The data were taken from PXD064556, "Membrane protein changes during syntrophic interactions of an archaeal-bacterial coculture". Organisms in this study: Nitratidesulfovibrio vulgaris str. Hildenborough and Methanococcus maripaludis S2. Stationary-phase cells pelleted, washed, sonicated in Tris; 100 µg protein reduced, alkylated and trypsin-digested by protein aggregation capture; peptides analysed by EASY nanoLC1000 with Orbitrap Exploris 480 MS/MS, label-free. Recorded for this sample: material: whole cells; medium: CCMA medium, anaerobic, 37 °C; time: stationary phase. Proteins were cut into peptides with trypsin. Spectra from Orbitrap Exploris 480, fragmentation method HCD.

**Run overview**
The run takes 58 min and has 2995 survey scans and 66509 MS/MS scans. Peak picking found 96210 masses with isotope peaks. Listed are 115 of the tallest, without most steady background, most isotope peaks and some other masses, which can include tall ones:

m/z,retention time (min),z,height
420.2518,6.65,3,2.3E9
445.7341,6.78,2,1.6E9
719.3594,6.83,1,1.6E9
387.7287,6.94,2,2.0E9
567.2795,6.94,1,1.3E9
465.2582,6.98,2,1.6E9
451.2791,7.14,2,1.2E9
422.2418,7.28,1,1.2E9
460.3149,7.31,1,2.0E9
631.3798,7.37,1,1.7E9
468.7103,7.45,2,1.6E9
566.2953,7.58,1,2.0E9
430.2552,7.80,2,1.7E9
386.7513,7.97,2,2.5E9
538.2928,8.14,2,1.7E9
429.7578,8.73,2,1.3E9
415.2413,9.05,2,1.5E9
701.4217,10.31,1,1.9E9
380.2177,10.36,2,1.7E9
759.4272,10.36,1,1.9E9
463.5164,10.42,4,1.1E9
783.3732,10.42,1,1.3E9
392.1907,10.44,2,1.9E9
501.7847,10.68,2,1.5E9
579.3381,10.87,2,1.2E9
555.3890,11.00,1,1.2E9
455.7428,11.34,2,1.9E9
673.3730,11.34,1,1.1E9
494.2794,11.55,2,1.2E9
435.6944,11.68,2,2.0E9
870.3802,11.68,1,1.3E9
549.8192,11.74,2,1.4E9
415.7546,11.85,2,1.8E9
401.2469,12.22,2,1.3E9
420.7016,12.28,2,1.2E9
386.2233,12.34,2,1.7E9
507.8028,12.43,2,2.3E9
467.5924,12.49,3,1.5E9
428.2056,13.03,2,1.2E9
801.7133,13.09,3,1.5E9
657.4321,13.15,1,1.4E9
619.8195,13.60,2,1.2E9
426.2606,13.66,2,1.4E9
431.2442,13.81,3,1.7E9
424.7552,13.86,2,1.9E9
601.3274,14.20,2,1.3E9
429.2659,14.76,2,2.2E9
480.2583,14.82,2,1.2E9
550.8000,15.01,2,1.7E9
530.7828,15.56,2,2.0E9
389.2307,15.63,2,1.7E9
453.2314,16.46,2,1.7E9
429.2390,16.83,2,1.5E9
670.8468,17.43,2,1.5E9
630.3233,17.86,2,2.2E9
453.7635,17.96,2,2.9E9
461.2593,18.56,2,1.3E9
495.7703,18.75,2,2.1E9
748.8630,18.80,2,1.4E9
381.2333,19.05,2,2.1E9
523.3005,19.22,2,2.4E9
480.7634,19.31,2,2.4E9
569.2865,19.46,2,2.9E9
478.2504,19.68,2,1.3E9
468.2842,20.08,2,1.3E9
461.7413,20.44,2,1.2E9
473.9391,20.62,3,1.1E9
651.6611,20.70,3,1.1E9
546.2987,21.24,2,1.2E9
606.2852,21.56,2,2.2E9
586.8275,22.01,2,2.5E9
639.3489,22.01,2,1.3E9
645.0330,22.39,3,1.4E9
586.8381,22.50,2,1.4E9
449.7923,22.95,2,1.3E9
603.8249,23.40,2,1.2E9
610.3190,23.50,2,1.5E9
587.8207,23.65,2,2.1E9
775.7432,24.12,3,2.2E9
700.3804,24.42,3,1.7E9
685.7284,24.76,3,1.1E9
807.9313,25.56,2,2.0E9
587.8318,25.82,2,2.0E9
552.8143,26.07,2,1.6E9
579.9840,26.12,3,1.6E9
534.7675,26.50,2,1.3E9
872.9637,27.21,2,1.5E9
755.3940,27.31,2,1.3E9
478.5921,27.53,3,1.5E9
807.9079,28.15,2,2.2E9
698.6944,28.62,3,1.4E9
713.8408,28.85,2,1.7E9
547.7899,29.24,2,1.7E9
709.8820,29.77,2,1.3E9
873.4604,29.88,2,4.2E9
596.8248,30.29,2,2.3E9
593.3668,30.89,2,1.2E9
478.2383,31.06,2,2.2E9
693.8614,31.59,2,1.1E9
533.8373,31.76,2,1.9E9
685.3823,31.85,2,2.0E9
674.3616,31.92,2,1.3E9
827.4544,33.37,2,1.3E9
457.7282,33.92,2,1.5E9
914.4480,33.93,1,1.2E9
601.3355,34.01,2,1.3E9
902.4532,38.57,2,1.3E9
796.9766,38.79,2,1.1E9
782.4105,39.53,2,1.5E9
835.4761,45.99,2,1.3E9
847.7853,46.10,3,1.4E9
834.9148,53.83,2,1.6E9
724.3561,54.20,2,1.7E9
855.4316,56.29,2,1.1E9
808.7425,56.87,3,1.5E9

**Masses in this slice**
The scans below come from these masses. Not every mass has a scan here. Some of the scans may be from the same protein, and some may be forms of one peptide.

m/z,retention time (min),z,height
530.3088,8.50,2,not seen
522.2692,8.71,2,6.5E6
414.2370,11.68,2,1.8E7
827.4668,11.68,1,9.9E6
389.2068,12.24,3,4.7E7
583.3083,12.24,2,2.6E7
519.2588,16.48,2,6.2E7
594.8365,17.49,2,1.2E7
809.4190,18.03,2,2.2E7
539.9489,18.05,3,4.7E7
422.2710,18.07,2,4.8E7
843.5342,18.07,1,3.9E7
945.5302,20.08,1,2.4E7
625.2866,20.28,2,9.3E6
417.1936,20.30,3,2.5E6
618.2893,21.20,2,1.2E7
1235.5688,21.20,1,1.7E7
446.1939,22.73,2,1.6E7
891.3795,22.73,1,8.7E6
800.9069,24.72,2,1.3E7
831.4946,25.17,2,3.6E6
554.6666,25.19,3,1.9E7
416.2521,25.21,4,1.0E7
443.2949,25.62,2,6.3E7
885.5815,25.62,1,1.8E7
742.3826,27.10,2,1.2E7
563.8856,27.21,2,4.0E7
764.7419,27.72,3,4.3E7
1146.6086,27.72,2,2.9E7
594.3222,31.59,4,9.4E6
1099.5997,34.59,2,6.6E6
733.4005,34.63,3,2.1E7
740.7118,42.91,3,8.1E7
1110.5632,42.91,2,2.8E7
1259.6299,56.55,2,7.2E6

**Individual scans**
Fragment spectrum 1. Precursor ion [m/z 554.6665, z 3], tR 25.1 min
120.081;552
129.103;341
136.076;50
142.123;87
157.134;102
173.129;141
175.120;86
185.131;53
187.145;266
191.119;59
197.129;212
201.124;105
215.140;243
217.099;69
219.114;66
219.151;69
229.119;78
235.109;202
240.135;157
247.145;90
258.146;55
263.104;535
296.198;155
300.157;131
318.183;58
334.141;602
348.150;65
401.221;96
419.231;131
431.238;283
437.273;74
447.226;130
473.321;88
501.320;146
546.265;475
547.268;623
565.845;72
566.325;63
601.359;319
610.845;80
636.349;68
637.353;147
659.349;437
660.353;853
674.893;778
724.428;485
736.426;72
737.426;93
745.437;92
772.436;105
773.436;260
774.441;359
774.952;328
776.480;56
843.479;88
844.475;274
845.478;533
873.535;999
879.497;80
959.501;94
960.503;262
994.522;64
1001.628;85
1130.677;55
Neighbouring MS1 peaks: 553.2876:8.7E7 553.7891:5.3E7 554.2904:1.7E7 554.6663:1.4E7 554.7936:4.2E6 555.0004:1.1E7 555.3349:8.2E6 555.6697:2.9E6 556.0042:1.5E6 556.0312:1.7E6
Peak assignments:
473.32	y4
776.48	y7
873.54	y8
437.27	y8++
1001.63	y9
501.32	y9++
1130.68	y10
565.85	y10++
601.36	y11++
674.89	y12++
724.43	y13++
774.95	y14++
215.14	b2
129.10	y1-H2O
197.13	b2-H2O
296.20	b3-H2O
187.15	a2
318.18	internal VFA
401.22	internal PGFV
419.23	internal TVFA
120.08	imm(F)
Leading candidate: ITVFAEKPGFVIGRK, 99%
From: Small ribosomal subunit protein uS3 (rps3, Q6LXE7, Methanococcus maripaludis)
Likely interfering peptide: FDALIDAANR, charge 2, m/z 553.29; its peaks: y1 175.12, b2 263.10, b3 334.14, y4 431.24, b4 447.23, y5 546.27, y6 659.35, y7 772.44

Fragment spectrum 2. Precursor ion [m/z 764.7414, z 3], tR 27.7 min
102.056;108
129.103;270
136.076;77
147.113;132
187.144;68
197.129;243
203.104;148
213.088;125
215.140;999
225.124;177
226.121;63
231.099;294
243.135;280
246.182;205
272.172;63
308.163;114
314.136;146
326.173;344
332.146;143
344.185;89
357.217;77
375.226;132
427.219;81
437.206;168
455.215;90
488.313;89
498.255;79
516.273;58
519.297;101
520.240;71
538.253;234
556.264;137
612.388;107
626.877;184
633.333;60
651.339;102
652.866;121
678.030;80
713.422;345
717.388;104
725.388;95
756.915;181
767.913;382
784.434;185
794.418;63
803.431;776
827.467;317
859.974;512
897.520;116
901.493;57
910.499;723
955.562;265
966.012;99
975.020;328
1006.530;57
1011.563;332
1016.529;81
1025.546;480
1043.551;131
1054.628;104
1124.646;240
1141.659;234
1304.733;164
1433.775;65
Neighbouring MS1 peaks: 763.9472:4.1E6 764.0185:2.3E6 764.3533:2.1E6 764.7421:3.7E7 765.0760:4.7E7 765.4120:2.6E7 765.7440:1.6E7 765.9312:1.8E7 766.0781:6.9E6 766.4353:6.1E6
Peak assignments:
147.11	y1
246.18	y2
375.23	y3
488.31	y4
713.42	y6
357.22	y6++
827.47	y7
955.56	y8
1054.63	y9
1141.66	y10
1304.73	y11
652.87	y11++
1433.78	y12
717.39	y12++
767.91	y13++
803.43	y14++
859.97	y15++
910.50	y16++
975.02	y17++
1025.55	y18++
243.14	b2
344.19	b3
129.10	y1-H2O
1124.65	y10-NH3
901.49	y16-H2O++
966.01	y17-H2O++
1016.53	y18-H2O++
225.12	b2-H2O
326.17	b3-H2O
455.22	b4-H2O
556.26	b5-H2O
102.06	a1
215.14	a2
203.10	internal TE-CO
213.09	internal TE-H2O
226.12	internal PQ
231.10	internal TE
314.14	internal TET-H2O
332.15	internal TET
136.08	imm(Y)
Leading candidate: ELTETLATEYSVKNPQIEVK, 99%
From: Small ribosomal subunit protein uS3 (rps3, Q6LXE7, Methanococcus maripaludis)
Likely interfering peptide: YNKLNLGDIGGIPR, charge 2, m/z 765.43; its peaks: y2 272.17, b4 519.30, y6 612.39, y8 784.43, y9 897.52, y10 1011.56

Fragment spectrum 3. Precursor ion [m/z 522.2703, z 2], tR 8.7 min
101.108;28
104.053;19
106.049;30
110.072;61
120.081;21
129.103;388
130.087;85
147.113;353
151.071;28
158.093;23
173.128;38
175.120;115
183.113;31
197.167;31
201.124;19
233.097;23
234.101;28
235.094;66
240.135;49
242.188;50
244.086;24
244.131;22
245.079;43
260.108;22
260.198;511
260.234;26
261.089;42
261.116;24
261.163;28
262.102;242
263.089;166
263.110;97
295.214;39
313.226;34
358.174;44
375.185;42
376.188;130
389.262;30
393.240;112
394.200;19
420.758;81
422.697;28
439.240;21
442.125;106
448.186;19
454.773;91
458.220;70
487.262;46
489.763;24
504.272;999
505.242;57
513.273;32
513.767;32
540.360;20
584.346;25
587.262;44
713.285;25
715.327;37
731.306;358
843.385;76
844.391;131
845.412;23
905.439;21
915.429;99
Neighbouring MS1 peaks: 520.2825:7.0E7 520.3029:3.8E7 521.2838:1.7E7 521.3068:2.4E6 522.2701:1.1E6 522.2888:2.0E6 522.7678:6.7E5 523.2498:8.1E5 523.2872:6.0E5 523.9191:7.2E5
Peak assignments: none made
Leading candidate: none found

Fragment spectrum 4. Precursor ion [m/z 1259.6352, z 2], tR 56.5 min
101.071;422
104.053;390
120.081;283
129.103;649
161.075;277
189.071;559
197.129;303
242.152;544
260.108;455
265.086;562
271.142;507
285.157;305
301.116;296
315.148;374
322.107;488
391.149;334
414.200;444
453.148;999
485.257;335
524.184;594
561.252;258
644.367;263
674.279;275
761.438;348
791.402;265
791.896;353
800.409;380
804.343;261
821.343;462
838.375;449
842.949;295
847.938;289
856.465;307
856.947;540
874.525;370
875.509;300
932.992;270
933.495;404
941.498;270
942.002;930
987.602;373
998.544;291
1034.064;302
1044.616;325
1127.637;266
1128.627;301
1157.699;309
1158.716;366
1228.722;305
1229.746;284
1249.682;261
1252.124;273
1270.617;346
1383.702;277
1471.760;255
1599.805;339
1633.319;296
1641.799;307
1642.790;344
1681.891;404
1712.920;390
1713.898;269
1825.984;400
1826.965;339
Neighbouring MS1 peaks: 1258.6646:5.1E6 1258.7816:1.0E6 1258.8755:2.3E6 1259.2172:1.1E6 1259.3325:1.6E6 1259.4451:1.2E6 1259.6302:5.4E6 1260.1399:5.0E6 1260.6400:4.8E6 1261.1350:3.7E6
Peak assignments: none made
Leading candidate: no reliable match

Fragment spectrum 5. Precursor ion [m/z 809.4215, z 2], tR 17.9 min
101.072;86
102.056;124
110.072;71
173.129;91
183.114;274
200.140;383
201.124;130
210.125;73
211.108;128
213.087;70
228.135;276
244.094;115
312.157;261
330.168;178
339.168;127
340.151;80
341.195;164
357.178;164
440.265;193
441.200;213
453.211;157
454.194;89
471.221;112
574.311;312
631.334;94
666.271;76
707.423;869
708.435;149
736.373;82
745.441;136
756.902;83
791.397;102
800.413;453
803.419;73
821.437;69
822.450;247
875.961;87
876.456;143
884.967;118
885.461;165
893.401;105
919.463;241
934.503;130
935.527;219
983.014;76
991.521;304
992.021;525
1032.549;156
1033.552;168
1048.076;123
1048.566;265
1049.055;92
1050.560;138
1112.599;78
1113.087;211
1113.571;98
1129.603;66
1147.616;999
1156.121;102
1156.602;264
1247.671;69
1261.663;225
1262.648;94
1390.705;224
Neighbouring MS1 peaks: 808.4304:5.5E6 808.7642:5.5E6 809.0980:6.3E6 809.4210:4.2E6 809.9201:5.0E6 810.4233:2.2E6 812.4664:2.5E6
Peak assignments:
341.20	y3
440.27	y4
707.42	y7
822.45	y8
935.53	y9
1050.56	y10
1147.62	y11
574.31	y11++
1261.66	y12
631.33	y12++
1390.71	y13
228.14	b2
357.18	b3
471.22	b4
736.37	b14++
1032.55	y10-H2O
1129.60	y11-H2O
210.13	b2-H2O
211.11	b2-NH3
339.17	b3-H2O
340.15	b3-NH3
453.21	b4-H2O
454.19	b4-NH3
666.27	b6-NH3
893.40	b8-H2O
101.07	a1
200.14	a2
800.41	prec-H2O++
213.09	internal PD
244.09	internal EN
441.20	internal PDLD
102.06	imm(E)
110.07	imm(H)
1033.55	y10-H2O iso1
Leading candidate: QVENPDLDPAVVGHK, 99%
From: Small ribosomal subunit protein uS3 (rps3, Q6LXE7, Methanococcus maripaludis)

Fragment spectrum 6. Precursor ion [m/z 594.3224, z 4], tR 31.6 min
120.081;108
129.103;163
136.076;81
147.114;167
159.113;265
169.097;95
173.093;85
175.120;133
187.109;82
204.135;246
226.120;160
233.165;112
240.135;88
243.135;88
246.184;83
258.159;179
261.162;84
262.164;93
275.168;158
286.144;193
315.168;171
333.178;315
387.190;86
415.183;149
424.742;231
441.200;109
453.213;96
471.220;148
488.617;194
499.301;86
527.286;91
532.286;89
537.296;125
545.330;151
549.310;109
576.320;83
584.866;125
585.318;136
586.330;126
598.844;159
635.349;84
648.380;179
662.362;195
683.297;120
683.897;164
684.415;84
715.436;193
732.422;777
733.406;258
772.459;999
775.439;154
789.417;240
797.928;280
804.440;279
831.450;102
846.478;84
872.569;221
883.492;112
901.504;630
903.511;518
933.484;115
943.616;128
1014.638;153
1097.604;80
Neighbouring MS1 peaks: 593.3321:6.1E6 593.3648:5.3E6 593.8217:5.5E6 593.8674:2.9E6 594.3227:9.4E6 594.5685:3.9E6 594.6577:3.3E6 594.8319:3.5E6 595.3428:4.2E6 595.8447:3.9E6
Peak assignments:
175.12	y1
775.44	y7
1097.60	y10
549.31	y10++
598.84	y11++
648.38	y12++
683.90	y13++
732.42	y14++
488.62	y14+++
846.48	y16++
635.35	y18+++
471.22	b4
683.30	b6
453.21	b4-H2O
441.20	internal PDLD
Leading candidate: QVENPDLDPAVVGHKIASSLER, 90%
From: Small ribosomal subunit protein uS3 (rps3, Q6LXE7, Methanococcus maripaludis)

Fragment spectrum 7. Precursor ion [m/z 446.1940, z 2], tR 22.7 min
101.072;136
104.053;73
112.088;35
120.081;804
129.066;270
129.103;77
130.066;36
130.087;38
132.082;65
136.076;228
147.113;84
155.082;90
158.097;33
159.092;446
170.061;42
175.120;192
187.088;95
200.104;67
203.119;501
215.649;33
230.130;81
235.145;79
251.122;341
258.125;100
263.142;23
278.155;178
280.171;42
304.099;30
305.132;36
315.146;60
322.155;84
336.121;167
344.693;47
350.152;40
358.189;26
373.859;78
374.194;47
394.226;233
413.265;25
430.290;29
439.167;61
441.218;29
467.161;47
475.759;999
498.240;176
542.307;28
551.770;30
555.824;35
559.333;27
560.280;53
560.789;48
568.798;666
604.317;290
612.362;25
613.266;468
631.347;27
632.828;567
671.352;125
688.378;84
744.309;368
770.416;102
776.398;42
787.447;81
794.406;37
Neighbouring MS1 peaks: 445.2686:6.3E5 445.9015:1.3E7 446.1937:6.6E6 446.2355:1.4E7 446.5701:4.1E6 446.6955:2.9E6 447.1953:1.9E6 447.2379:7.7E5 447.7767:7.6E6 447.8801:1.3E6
Peak assignments:
147.11	y1
278.16	y2
441.22	y3
498.24	y4
613.27	y5
744.31	y6
129.10	y1-H2O
130.09	y1-NH3
251.12	a2
304.10	internal MDG
336.12	internal DGY
467.16	internal MDGY
104.05	imm(M)
120.08	imm(F)
136.08	imm(Y)
Leading candidate: FMDGYMK, 99%
From: Small ribosomal subunit protein uS3 (rps3, Q6LXE7, Methanococcus maripaludis)
Likely interfering peptide: AGAWYVEEVRR, charge 3, m/z 445.90; its peaks: b2 129.07, y1 175.12, b3 200.10, y3 430.29, y4 559.33, y5 688.38, y6 787.45

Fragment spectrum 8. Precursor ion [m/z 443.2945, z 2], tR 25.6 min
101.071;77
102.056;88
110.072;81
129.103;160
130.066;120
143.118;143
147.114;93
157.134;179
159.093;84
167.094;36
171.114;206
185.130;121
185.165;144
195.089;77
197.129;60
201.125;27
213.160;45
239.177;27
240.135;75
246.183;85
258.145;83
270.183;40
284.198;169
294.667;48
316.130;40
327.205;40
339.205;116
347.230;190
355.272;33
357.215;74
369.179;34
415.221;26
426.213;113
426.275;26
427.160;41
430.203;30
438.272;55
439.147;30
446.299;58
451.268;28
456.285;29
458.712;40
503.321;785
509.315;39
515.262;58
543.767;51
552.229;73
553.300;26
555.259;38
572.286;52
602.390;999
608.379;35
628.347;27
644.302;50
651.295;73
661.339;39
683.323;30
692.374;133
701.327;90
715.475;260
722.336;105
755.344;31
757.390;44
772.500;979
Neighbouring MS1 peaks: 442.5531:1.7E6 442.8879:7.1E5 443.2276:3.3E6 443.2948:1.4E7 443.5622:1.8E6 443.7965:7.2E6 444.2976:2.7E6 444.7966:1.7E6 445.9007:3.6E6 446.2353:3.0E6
Peak assignments:
147.11	y1
246.18	y2
347.23	y3
446.30	y4
503.32	y5
602.39	y6
715.48	y7
772.50	y8
171.11	b2
284.20	b3
129.10	y1-H2O
143.12	a2
185.17	internal IV-CO
201.13	internal VT
213.16	internal IV
240.14	internal GVT-H2O
258.15	internal GVT
270.18	internal GIV
327.21	internal GIVG
357.22	internal VGVT
Leading candidate: LGIVGVTVK, 99%
From: Small ribosomal subunit protein uS3 (rps3, Q6LXE7, Methanococcus maripaludis)

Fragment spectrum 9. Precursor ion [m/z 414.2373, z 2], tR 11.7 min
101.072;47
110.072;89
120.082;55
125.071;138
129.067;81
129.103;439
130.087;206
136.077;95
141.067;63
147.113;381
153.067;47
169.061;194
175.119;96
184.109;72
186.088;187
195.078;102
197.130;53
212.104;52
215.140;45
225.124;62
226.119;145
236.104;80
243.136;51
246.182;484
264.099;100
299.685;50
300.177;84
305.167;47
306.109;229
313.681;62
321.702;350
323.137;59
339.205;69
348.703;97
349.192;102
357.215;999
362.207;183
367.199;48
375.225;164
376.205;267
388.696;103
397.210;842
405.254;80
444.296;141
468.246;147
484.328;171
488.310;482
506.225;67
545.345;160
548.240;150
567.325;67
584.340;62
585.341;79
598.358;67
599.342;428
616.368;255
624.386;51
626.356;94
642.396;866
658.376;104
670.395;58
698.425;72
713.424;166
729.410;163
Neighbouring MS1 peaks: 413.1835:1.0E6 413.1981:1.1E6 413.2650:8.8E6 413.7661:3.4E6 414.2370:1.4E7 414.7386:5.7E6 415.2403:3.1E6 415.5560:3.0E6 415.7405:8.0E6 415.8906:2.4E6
Relative to scan 2, the neutral mass is about 1464.74 Da lighter. Recurring here: that scan's y1, y2, y3, y4, y6 and y6++.
Peak assignments:
147.11	y1
246.18	y2
375.23	y3
488.31	y4
616.37	y5
713.42	y6
357.22	y6++
212.10	b2
129.10	y1-H2O
130.09	y1-NH3
598.36	y5-H2O
599.34	y5-NH3
299.69	y5-H2O++
300.18	y5-NH3++
348.70	y6-NH3++
195.08	b2-NH3
323.14	b3-NH3
184.11	a2
339.21	internal PQI
468.25	internal PQIE
101.07	imm(Q)
Leading candidate: NPQIEVK, 99%
From: Small ribosomal subunit protein uS3 (rps3, Q6LXE7, Methanococcus maripaludis)

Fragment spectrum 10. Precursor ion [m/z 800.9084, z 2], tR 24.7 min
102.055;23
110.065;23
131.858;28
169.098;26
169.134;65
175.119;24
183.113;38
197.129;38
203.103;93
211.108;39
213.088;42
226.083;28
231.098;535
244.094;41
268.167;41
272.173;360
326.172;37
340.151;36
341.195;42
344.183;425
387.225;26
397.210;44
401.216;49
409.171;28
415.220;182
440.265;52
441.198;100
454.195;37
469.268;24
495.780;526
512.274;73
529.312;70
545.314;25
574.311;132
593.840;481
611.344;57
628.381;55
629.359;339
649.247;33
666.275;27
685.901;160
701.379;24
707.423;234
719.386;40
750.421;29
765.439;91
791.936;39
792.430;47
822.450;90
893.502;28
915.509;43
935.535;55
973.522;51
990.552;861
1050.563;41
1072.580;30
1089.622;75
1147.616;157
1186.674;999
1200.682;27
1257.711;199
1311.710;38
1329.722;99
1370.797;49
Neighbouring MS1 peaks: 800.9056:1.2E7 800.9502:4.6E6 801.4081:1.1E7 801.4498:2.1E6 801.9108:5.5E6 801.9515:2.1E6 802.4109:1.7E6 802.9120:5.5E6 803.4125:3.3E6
Against scan 5, this peptide measures about 17.03 Da lighter. The peaks in common include scan 5's y3, y4, y7, y8, y9, y10, y11 and y11++. Moved by the same mass: scan 5's b2 to 211.11, b3 to 340.15, b4 to 454.20.
Peak assignments:
341.20	y3
440.27	y4
707.42	y7
822.45	y8
935.54	y9
1050.56	y10
1147.62	y11
574.31	y11++
211.11	b2
340.15	b3
454.20	b4
666.28	b6
649.25	b6-NH3
183.11	a2
102.06	imm(E)
Leading candidate: (-17.03)-QVENPDLDPAVVGHK, 90%
From: Small ribosomal subunit protein uS3 (rps3, Q6LXE7, Methanococcus maripaludis)

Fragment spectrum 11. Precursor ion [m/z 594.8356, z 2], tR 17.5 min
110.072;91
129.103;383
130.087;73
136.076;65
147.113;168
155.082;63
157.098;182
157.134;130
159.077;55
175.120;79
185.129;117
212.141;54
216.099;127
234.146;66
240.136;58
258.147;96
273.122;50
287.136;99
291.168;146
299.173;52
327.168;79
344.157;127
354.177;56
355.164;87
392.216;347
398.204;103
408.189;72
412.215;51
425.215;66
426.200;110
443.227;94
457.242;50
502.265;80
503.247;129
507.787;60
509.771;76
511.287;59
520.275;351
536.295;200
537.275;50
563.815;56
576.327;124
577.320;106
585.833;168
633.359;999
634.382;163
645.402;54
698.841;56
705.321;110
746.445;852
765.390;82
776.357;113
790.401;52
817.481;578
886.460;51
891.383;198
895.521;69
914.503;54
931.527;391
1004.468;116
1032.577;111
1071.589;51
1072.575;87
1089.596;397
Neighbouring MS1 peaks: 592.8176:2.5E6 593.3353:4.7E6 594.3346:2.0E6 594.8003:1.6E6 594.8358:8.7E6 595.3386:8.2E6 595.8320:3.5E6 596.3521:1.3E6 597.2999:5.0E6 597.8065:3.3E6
Peak assignments:
147.11	y1
234.15	y2
291.17	y3
392.22	y4
520.28	y5
633.36	y6
746.45	y7
817.48	y8
931.53	y9
1032.58	y10
1089.60	y11
157.10	b2
258.15	b3
443.23	b5
130.09	y1-NH3
502.27	y5-H2O
503.25	y5-NH3
914.50	y9-NH3
507.79	y10-H2O++
1071.59	y11-H2O
1072.58	y11-NH3
536.30	y11-H2O++
240.14	b3-H2O
354.18	b4-H2O
355.16	b4-NH3
425.22	b5-H2O
426.20	b5-NH3
129.10	a2
585.83	prec-H2O++
157.13	internal AL-CO
159.08	internal GT
185.13	internal AL
216.10	internal TN
273.12	internal GTN
287.14	internal TNA
299.17	internal NAL
344.16	internal GTNA
Leading candidate: VGTNALLQTGSK, 99%
From: Flagellar L-ring protein (flgH, Q72EQ4, Nitratidesulfovibrio vulgaris)

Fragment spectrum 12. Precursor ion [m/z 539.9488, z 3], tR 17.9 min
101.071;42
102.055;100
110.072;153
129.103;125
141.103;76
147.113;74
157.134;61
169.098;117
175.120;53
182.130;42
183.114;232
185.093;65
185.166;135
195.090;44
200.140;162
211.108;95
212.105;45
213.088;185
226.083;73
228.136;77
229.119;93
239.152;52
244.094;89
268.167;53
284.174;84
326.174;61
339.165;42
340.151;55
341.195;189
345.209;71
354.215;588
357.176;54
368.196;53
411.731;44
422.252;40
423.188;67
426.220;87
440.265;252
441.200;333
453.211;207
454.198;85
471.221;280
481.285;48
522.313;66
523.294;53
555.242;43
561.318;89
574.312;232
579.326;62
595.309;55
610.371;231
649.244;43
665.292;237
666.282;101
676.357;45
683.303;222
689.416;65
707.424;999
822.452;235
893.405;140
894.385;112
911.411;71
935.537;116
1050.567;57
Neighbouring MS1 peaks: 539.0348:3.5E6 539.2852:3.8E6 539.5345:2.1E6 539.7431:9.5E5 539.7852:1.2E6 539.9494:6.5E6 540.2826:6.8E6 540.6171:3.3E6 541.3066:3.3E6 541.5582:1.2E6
Same neutral mass as scan 5, at another charge and at about the same time. Recurring here: scan 5's b4, y3, y4, y7, y8, y9, y10 and y11++.
Peak assignments:
147.11	y1
284.17	y2
341.20	y3
440.27	y4
610.37	y6
707.42	y7
354.22	y7++
822.45	y8
411.73	y8++
935.54	y9
1050.57	y10
574.31	y11++
228.14	b2
357.18	b3
471.22	b4
683.30	b6
911.41	b8
129.10	y1-H2O
422.25	y4-H2O
211.11	b2-NH3
339.17	b3-H2O
340.15	b3-NH3
453.21	b4-H2O
454.20	b4-NH3
665.29	b6-H2O
666.28	b6-NH3
893.41	b8-H2O
894.39	b8-NH3
101.07	a1
200.14	a2
141.10	internal PA-CO
169.10	internal PA
185.09	internal PD-CO
195.09	internal GH
212.11	internal NP
213.09	internal PD
226.08	internal EN-H2O
229.12	internal VE
244.09	internal EN
268.17	internal PAV
326.17	internal PDL
441.20	internal PDLD
561.32	internal PAVVGH
102.06	imm(E)
110.07	imm(H)
Leading candidate: QVENPDLDPAVVGHK, 99%
From: Small ribosomal subunit protein uS3 (rps3, Q6LXE7, Methanococcus maripaludis)

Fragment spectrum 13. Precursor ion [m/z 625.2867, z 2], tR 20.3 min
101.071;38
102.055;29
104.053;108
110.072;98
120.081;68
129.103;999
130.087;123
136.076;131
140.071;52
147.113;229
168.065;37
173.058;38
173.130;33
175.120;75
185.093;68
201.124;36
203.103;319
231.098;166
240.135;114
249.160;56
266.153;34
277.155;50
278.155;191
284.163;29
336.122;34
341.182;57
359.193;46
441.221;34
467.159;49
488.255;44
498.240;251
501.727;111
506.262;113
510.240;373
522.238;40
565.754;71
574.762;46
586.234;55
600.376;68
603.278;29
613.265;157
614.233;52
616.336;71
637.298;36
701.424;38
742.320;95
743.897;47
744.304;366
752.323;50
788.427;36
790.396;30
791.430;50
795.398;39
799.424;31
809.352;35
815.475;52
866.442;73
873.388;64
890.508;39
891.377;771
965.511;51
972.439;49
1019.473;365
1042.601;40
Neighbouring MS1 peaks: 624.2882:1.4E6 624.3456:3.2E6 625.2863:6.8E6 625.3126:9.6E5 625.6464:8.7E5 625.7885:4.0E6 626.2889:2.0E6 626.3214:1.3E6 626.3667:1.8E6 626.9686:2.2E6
Relative to scan 7, this peptide measures about 358.19 Da heavier. The peaks in common include that scan's y1, y2, y3, y4, y5 and y6.
Peak assignments:
147.11	y1
278.16	y2
441.22	y3
498.24	y4
613.27	y5
744.30	y6
891.38	y7
1019.47	y8
510.24	y8++
574.76	y9++
231.10	b2
359.19	b3
506.26	b4
637.30	b5
809.35	b7
129.10	y1-H2O
130.09	y1-NH3
501.73	y8-NH3++
565.75	y9-H2O++
341.18	b3-H2O
488.26	b4-H2O
203.10	a2
173.06	internal DG
336.12	internal DGY
467.16	internal MDGY
522.24	internal KFMD
102.06	imm(E)
104.05	imm(M)
120.08	imm(F)
136.08	imm(Y)
Leading candidate: TEKFMDGYMK, 99%
From: Small ribosomal subunit protein uS3 (rps3, Q6LXE7, Methanococcus maripaludis)

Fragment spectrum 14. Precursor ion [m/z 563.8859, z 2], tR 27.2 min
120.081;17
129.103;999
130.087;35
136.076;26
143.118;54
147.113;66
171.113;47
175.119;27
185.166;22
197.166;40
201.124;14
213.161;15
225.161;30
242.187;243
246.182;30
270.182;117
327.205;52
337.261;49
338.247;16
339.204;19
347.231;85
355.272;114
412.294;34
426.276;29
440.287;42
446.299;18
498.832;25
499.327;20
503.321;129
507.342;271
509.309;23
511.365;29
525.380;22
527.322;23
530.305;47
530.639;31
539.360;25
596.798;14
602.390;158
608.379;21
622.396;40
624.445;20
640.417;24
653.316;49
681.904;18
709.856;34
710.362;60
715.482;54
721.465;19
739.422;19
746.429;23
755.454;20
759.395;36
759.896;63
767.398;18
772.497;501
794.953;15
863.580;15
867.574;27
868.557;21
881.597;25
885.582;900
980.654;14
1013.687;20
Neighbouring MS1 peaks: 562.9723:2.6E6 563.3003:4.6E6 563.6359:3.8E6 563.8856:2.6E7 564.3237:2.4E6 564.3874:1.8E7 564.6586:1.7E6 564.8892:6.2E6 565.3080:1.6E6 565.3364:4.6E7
Relative to scan 8, this peptide measures about 241.18 Da heavier. Recurring here: scan 8's y1, y2, y3, y4, y5, y6, y7 and y8. Moved by the same mass: that scan's b2 to 412.29 (b4 here), b3 to 525.38 (b5 here).
Peak assignments:
147.11	y1
246.18	y2
347.23	y3
446.30	y4
503.32	y5
602.39	y6
715.48	y7
772.50	y8
885.58	y9
507.34	y10++
242.19	b2
355.27	b3
412.29	b4
525.38	b5
624.45	b6
980.65	b10
129.10	y1-H2O
130.09	y1-NH3
867.57	y9-H2O
868.56	y9-NH3
498.83	y10-NH3++
225.16	b2-NH3
337.26	b3-H2O
338.25	b3-NH3
863.58	b9-H2O
143.12	internal LG-CO
171.11	internal LG
185.17	internal IV-CO
201.12	internal VT
213.16	internal IV
270.18	internal GIV
327.21	internal GIVG
Leading candidate: LKLGIVGVTVK, 99%
From: Small ribosomal subunit protein uS3 (rps3, Q6LXE7, Methanococcus maripaludis)

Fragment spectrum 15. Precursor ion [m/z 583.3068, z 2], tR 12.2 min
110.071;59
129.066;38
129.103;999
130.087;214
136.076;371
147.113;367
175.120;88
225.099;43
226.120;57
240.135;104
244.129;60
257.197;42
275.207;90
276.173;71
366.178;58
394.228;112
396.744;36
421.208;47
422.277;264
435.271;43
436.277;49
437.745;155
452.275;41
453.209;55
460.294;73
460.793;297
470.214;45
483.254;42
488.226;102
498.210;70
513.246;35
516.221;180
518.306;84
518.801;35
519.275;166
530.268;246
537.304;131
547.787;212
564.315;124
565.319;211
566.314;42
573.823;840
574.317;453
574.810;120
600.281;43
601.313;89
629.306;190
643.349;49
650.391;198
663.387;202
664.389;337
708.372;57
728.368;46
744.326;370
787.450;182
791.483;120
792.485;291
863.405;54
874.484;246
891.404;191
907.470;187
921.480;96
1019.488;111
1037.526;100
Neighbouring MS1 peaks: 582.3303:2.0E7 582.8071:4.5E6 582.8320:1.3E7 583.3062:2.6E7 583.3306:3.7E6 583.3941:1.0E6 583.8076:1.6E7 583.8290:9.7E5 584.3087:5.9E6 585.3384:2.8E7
Peak assignments:
147.11	y1
275.21	y2
422.28	y3
537.30	y4
650.39	y5
787.45	y6
394.23	y6++
874.48	y7
437.75	y7++
519.28	y8++
547.79	y9++
129.07	b2
516.22	b5
629.31	b6
744.33	b7
891.40	b8
1019.49	b9
129.10	y1-H2O
130.09	y1-NH3
257.20	y2-H2O
498.21	b5-H2O
488.23	a5
601.31	a6
863.41	a8
366.18	internal HID
453.21	internal SHID
513.25	internal HIDF
110.07	imm(H)
136.08	imm(Y)
Leading candidate: AGYSHIDFKK, 99%
From: Small ribosomal subunit protein uS3 (rps3, Q6LXE7, Methanococcus maripaludis)
Likely interfering peptide: EDKKVEFIR, charge 2, m/z 582.33; its peaks: y1 175.12, y3 435.27, y4 564.32, y5 663.39, y6 791.48

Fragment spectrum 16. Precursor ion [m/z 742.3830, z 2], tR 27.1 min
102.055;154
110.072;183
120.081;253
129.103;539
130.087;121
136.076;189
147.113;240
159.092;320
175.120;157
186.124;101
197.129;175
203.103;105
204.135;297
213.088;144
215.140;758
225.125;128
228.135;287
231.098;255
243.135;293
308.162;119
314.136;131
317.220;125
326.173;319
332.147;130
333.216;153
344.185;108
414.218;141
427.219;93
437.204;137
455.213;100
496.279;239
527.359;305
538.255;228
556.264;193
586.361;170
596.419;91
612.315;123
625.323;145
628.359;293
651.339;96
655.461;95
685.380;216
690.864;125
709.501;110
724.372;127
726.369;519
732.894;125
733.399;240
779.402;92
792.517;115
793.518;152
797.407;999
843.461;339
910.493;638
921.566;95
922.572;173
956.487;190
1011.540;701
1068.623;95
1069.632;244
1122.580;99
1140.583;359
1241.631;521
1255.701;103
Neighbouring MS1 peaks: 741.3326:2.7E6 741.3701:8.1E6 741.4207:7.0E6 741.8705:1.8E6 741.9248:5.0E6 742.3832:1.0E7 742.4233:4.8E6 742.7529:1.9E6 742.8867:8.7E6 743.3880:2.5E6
Against scan 2, the neutral mass is about 808.45 Da lighter. Recurring here: that scan's b2, b3 and y1. Shifted by that mass: scan 2's y10 to 333.22 (y3 here), y11 to 496.28 (y4 here), y12 to 625.32 (y5 here).
Peak assignments:
147.11	y1
333.22	y3
496.28	y4
625.32	y5
726.37	y6
797.41	y7
910.49	y8
1011.54	y9
1140.58	y10
1241.63	y11
243.14	b2
344.19	b3
129.10	y1-H2O
130.09	y1-NH3
779.40	y7-H2O
1122.58	y10-H2O
612.32	y11-H2O++
225.13	b2-H2O
326.17	b3-H2O
455.21	b4-H2O
556.26	b5-H2O
102.06	a1
215.14	a2
203.10	internal TE-CO
213.09	internal TE-H2O
231.10	internal TE
314.14	internal TET-H2O
332.15	internal TET
136.08	imm(Y)
Leading candidate: ELTETLATEYSVK, 99%
From: Small ribosomal subunit protein uS3 (rps3, Q6LXE7, Methanococcus maripaludis)
Likely interfering peptide: LNWFEHKPLLGK, charge 2, m/z 741.42; its peaks: y2 204.14, b2 228.14, y3 317.22, b3 414.22, y5 527.36, y7 792.52, y9 1068.62

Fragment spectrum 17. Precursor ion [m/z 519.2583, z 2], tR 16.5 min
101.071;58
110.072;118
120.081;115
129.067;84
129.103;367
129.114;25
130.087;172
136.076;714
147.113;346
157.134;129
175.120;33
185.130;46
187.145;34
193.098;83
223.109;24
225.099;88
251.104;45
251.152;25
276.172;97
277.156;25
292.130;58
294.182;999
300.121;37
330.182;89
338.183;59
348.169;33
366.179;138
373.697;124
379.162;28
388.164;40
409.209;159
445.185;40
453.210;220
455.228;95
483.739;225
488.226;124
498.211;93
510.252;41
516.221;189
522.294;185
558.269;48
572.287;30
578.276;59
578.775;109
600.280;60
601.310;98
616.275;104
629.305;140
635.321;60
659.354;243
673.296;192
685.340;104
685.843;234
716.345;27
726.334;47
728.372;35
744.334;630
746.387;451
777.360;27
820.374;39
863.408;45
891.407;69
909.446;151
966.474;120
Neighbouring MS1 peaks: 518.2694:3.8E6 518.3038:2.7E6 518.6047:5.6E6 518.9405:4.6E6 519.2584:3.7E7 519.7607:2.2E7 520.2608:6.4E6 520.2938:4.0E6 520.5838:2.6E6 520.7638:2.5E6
Relative to scan 15, the neutral mass is about 128.10 Da lighter. Recurring here: scan 15's b2, b5, b6, b7, b8 and y1. Moved by the same mass, divided by the ion's charge: scan 15's y3 to 294.18 (y2 here), y4 to 409.21 (y3 here), y5 to 522.29 (y4 here), y6 to 659.35 (y5 here), y6++ to 330.18 (y5++ here).
Peak assignments:
147.11	y1
294.18	y2
409.21	y3
522.29	y4
659.35	y5
330.18	y5++
746.39	y6
373.70	y6++
909.45	y7
455.23	y7++
966.47	y8
483.74	y8++
129.07	b2
292.13	b3
379.16	b4
516.22	b5
629.31	b6
744.33	b7
891.41	b8
129.10	y1-H2O
130.09	y1-NH3
276.17	y2-H2O
277.16	y2-NH3
728.37	y6-H2O
498.21	b5-H2O
101.07	a2
488.23	a5
601.31	a6
863.41	a8
510.25	prec-H2O++
223.11	internal YS-CO
225.10	internal SH
251.10	internal YS
251.15	internal HI
338.18	internal SHI
366.18	internal HID
388.16	internal YSH
445.19	internal GYSH
453.21	internal SHID
110.07	imm(H)
120.08	imm(F)
136.08	imm(Y)
Leading candidate: AGYSHIDFK, 99%
From: Small ribosomal subunit protein uS3 (rps3, Q6LXE7, Methanococcus maripaludis)

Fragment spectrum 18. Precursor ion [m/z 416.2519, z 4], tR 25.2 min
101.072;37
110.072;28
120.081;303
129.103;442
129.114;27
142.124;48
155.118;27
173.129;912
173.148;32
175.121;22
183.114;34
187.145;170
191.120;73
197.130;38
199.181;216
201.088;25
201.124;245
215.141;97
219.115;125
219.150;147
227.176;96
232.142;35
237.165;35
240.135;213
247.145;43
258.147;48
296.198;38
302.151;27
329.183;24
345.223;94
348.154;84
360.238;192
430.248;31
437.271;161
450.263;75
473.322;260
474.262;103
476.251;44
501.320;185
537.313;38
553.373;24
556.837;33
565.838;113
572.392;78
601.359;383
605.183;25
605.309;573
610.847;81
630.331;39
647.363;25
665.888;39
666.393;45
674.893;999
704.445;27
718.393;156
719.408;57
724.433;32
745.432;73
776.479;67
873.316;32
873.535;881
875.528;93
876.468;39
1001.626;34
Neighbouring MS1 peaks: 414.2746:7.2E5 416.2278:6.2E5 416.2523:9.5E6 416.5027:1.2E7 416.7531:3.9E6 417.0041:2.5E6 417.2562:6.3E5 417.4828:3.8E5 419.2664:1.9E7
Same neutral mass as scan 1, in a different charge state and at about the same time. Shared peaks include that scan's y8, y8++, y9, y9++, y10++, y11++, y12++ and y13++.
Peak assignments:
360.24	y3
473.32	y4
237.17	y4++
572.39	y5
776.48	y7
873.54	y8
437.27	y8++
1001.63	y9
501.32	y9++
565.84	y10++
601.36	y11++
674.89	y12++
450.26	y12+++
724.43	y13++
215.14	b2
129.10	y1-H2O
556.84	y10-H2O++
665.89	y12-H2O++
197.13	b2-H2O
296.20	b3-H2O
187.15	a2
173.13	internal TV-CO
183.11	internal TV-H2O
191.12	internal FA-CO
201.09	internal AE
201.12	internal TV
219.12	internal FA
219.15	internal VF-CO
240.14	internal EK-H2O
247.15	internal VF
258.15	internal EK
302.15	internal PGF
329.18	internal AEK
430.25	internal KPGF
476.25	internal FAEK
120.08	imm(F)
129.11	imm(R)
666.39	y12-H2O++ iso1
Leading candidate: ITVFAEKPGFVIGRK, 99%
From: Small ribosomal subunit protein uS3 (rps3, Q6LXE7, Methanococcus maripaludis)

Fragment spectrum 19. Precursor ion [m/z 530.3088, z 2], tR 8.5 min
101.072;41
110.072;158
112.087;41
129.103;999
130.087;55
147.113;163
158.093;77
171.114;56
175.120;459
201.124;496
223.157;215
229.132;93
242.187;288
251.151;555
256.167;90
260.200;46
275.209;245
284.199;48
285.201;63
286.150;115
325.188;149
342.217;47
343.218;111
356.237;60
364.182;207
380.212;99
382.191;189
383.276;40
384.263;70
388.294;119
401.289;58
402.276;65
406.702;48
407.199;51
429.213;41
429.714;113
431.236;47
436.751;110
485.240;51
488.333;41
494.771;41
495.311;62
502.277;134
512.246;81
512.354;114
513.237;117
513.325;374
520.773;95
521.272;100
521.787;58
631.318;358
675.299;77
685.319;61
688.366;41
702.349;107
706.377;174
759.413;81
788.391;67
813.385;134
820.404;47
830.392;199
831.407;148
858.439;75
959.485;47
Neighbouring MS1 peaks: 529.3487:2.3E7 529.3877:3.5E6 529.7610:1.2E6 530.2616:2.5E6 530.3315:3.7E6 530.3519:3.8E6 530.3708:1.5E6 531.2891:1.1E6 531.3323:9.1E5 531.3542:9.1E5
Peak assignments: none made
Leading candidate: no peptide assigned

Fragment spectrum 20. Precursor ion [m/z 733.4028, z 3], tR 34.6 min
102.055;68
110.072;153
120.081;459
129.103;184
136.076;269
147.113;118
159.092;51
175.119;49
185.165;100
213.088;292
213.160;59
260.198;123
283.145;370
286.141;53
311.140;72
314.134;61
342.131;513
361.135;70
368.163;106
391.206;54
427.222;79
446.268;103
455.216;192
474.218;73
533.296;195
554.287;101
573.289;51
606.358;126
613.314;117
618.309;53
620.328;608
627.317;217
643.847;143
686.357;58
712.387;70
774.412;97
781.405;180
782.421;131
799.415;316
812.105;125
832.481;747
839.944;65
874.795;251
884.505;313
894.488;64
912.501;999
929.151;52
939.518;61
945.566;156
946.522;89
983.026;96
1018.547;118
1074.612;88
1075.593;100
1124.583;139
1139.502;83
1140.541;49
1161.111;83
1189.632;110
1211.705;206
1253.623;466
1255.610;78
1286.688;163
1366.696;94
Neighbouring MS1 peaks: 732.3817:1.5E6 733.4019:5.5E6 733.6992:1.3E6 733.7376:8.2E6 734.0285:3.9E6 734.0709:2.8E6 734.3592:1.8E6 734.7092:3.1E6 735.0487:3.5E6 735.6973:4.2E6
Peak assignments:
147.11	y1
260.20	y2
533.30	y5
620.33	y6
832.48	y8
945.57	y9
1074.61	y10
1189.63	y11
1286.69	y12
643.85	y12++
613.31	b5
712.39	b6
799.42	b7
912.50	b8
1124.58	b10
1253.62	b11
627.32	b11++
129.10	y1-H2O
781.41	b7-H2O
391.21	b7-H2O++
894.49	b8-H2O
618.31	b11-H2O++
884.51	a8
185.17	internal IV-CO
213.09	internal PD
213.16	internal IV
342.13	internal PDE
361.14	internal SSGE
455.22	internal LPDE
554.29	internal PDEIV
102.06	imm(E)
Leading candidate: IMRPDVSLPDEIVISSGEIK, 99%
From: Small ribosomal subunit protein uS3 (rps3, Q6LXE7, Methanococcus maripaludis)

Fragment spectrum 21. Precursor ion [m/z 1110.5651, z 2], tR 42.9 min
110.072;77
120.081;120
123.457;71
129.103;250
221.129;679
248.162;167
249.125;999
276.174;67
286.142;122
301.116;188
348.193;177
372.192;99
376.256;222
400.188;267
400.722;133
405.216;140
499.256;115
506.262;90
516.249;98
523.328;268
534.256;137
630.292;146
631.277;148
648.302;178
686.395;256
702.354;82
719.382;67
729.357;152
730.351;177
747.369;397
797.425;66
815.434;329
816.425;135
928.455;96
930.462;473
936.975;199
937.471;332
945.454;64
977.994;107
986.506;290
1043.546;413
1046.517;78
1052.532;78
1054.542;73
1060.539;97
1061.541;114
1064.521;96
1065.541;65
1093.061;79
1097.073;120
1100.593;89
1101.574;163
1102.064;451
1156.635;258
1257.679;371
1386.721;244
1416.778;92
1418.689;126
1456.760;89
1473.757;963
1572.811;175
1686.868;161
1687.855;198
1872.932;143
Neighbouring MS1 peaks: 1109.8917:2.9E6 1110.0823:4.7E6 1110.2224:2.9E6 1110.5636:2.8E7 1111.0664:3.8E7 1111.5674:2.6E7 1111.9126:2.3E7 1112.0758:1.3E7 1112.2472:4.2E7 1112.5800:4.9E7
Peak assignments:
248.16	y2
376.26	y3
523.33	y4
686.40	y5
815.43	y6
930.46	y7
1043.55	y8
1156.64	y9
1257.68	y10
1386.72	y11
1473.76	y12
1572.81	y13
1686.87	y14
1872.93	y16
936.98	y16++
986.51	y17++
249.13	b2
348.19	b3
405.22	b4
534.26	b5
648.30	b6
747.37	b7
129.10	y1-H2O
797.43	y6-H2O
928.46	y16-NH3++
516.25	b5-H2O
630.29	b6-H2O
631.28	b6-NH3
729.36	b7-H2O
730.35	b7-NH3
221.13	a2
506.26	a5
276.17	internal FK
286.14	internal VGE
301.12	internal GEN
400.19	internal VGEN
120.08	imm(F)
937.47	y16++ iso1
Leading candidate: TFVGENVSETLIDEYFKTK, 99%
From: Small ribosomal subunit protein uS3 (rps3, Q6LXE7, Methanococcus maripaludis)

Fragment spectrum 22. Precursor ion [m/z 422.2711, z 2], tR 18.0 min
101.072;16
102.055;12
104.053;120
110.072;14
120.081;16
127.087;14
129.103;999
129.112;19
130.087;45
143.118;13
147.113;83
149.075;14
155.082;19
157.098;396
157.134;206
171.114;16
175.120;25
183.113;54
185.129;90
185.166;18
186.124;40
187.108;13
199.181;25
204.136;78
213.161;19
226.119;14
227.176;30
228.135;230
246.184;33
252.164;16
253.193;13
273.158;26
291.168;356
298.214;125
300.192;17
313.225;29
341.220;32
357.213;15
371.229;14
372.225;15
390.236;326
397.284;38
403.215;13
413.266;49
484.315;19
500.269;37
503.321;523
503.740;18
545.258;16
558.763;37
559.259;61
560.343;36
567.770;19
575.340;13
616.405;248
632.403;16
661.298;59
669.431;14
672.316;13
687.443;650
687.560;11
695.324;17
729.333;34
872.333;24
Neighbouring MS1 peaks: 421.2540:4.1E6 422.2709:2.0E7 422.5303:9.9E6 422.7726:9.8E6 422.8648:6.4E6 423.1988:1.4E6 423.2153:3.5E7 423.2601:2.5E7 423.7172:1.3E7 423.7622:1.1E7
Peak assignments:
147.11	y1
204.14	y2
291.17	y3
390.24	y4
503.32	y5
252.16	y5++
616.41	y6
687.44	y7
157.10	b2
228.14	b3
341.22	b4
130.09	y1-NH3
186.12	y2-H2O
187.11	y2-NH3
273.16	y3-H2O
372.23	y4-H2O
300.19	y6-NH3++
669.43	y7-H2O
129.10	a2
313.23	a4
413.27	prec-H2O++
143.12	internal VA-CO
157.13	internal AI-CO
171.11	internal VA
185.13	internal AI
185.17	internal IV-CO
199.18	internal II-CO
213.16	internal IV
227.18	internal II
298.21	internal AII
357.21	internal IVSG
397.28	internal VAII
Leading candidate: GVAIIVSGK, 99%
From: Small ribosomal subunit protein uS3 (rps3, Q6LXE7, Methanococcus maripaludis)

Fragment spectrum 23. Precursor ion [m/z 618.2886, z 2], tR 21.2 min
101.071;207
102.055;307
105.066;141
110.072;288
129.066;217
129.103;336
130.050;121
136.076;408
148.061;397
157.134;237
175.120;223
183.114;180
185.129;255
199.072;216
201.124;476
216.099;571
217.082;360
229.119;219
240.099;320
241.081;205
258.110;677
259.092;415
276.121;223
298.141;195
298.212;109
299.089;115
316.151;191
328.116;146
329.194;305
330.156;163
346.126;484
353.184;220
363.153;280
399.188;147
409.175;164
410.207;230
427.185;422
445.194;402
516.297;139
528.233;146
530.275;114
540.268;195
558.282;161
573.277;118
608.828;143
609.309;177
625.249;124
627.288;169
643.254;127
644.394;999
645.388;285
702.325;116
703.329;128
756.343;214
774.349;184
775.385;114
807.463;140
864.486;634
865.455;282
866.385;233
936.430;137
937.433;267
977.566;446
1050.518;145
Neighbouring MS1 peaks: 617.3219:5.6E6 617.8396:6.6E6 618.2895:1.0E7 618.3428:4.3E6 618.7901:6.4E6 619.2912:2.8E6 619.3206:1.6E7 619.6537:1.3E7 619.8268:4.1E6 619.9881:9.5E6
Peak assignments:
148.06	y1
276.12	y2
363.15	y3
229.12	b2
316.15	b3
445.19	b4
558.28	b5
774.35	b7
130.05	y1-H2O
258.11	y2-H2O
259.09	y2-NH3
346.13	y3-NH3
298.14	b3-H2O
427.19	b4-H2O
540.27	b5-H2O
756.34	b7-H2O
102.06	a1
201.12	a2
101.07	imm(Q)
Leading candidate: EVSEISEVSQE, 99%
From: Small ribosomal subunit protein uS3 (rps3, Q6LXE7, Methanococcus maripaludis)

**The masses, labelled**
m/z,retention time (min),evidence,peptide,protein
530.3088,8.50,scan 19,no label,-
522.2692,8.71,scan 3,no label,-
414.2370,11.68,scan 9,NPQIEVK,rps3
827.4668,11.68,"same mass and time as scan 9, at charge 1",NPQIEVK,rps3
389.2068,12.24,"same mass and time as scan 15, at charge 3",AGYSHIDFKK,rps3
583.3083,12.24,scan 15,AGYSHIDFKK,rps3
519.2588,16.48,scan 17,AGYSHIDFK,rps3
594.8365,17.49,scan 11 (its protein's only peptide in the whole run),VGTNALLQTGSK,flgH (rests on one peptide)
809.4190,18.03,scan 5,QVENPDLDPAVVGHK,rps3
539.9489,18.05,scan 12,QVENPDLDPAVVGHK,rps3
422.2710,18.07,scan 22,GVAIIVSGK,rps3
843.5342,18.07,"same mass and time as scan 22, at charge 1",GVAIIVSGK,rps3
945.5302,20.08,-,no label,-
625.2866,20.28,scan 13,TEKFMDGYMK,rps3
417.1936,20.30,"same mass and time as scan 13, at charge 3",TEKFMDGYMK,rps3
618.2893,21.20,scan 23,EVSEISEVSQE,rps3
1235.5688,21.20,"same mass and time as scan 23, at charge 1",EVSEISEVSQE,rps3
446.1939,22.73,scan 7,FMDGYMK,rps3
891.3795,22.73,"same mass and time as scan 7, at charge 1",FMDGYMK,rps3
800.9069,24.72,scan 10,(-17.03)-QVENPDLDPAVVGHK,rps3
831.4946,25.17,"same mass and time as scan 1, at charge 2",ITVFAEKPGFVIGRK,rps3
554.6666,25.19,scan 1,ITVFAEKPGFVIGRK,rps3
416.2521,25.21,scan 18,ITVFAEKPGFVIGRK,rps3
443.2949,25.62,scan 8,LGIVGVTVK,rps3
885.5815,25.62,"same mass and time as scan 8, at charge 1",LGIVGVTVK,rps3
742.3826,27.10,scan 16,ELTETLATEYSVK,rps3
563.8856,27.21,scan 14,LKLGIVGVTVK,rps3
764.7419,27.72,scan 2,ELTETLATEYSVKNPQIEVK,rps3
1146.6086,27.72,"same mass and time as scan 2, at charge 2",ELTETLATEYSVKNPQIEVK,rps3
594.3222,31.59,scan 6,QVENPDLDPAVVGHKIASSLER,rps3
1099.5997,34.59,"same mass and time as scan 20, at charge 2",IMRPDVSLPDEIVISSGEIK,rps3
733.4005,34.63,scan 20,IMRPDVSLPDEIVISSGEIK,rps3
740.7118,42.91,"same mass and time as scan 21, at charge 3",TFVGENVSETLIDEYFKTK,rps3
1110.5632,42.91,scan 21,TFVGENVSETLIDEYFKTK,rps3
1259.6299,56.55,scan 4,no label,-

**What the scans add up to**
- Scans 1, 2, 5, 6, 7, 8, 9, 10, 12, 13, 14, 15, 16, 17, 18, 20, 21, 22 and 23: 16 peptides of Small ribosomal subunit protein uS3 (rps3, Q6LXE7, Methanococcus maripaludis). These scans cover residues 5-23, 27-36, 43-57, 63-104, 126-134, 142-151 and 170-211 of its 211 residues.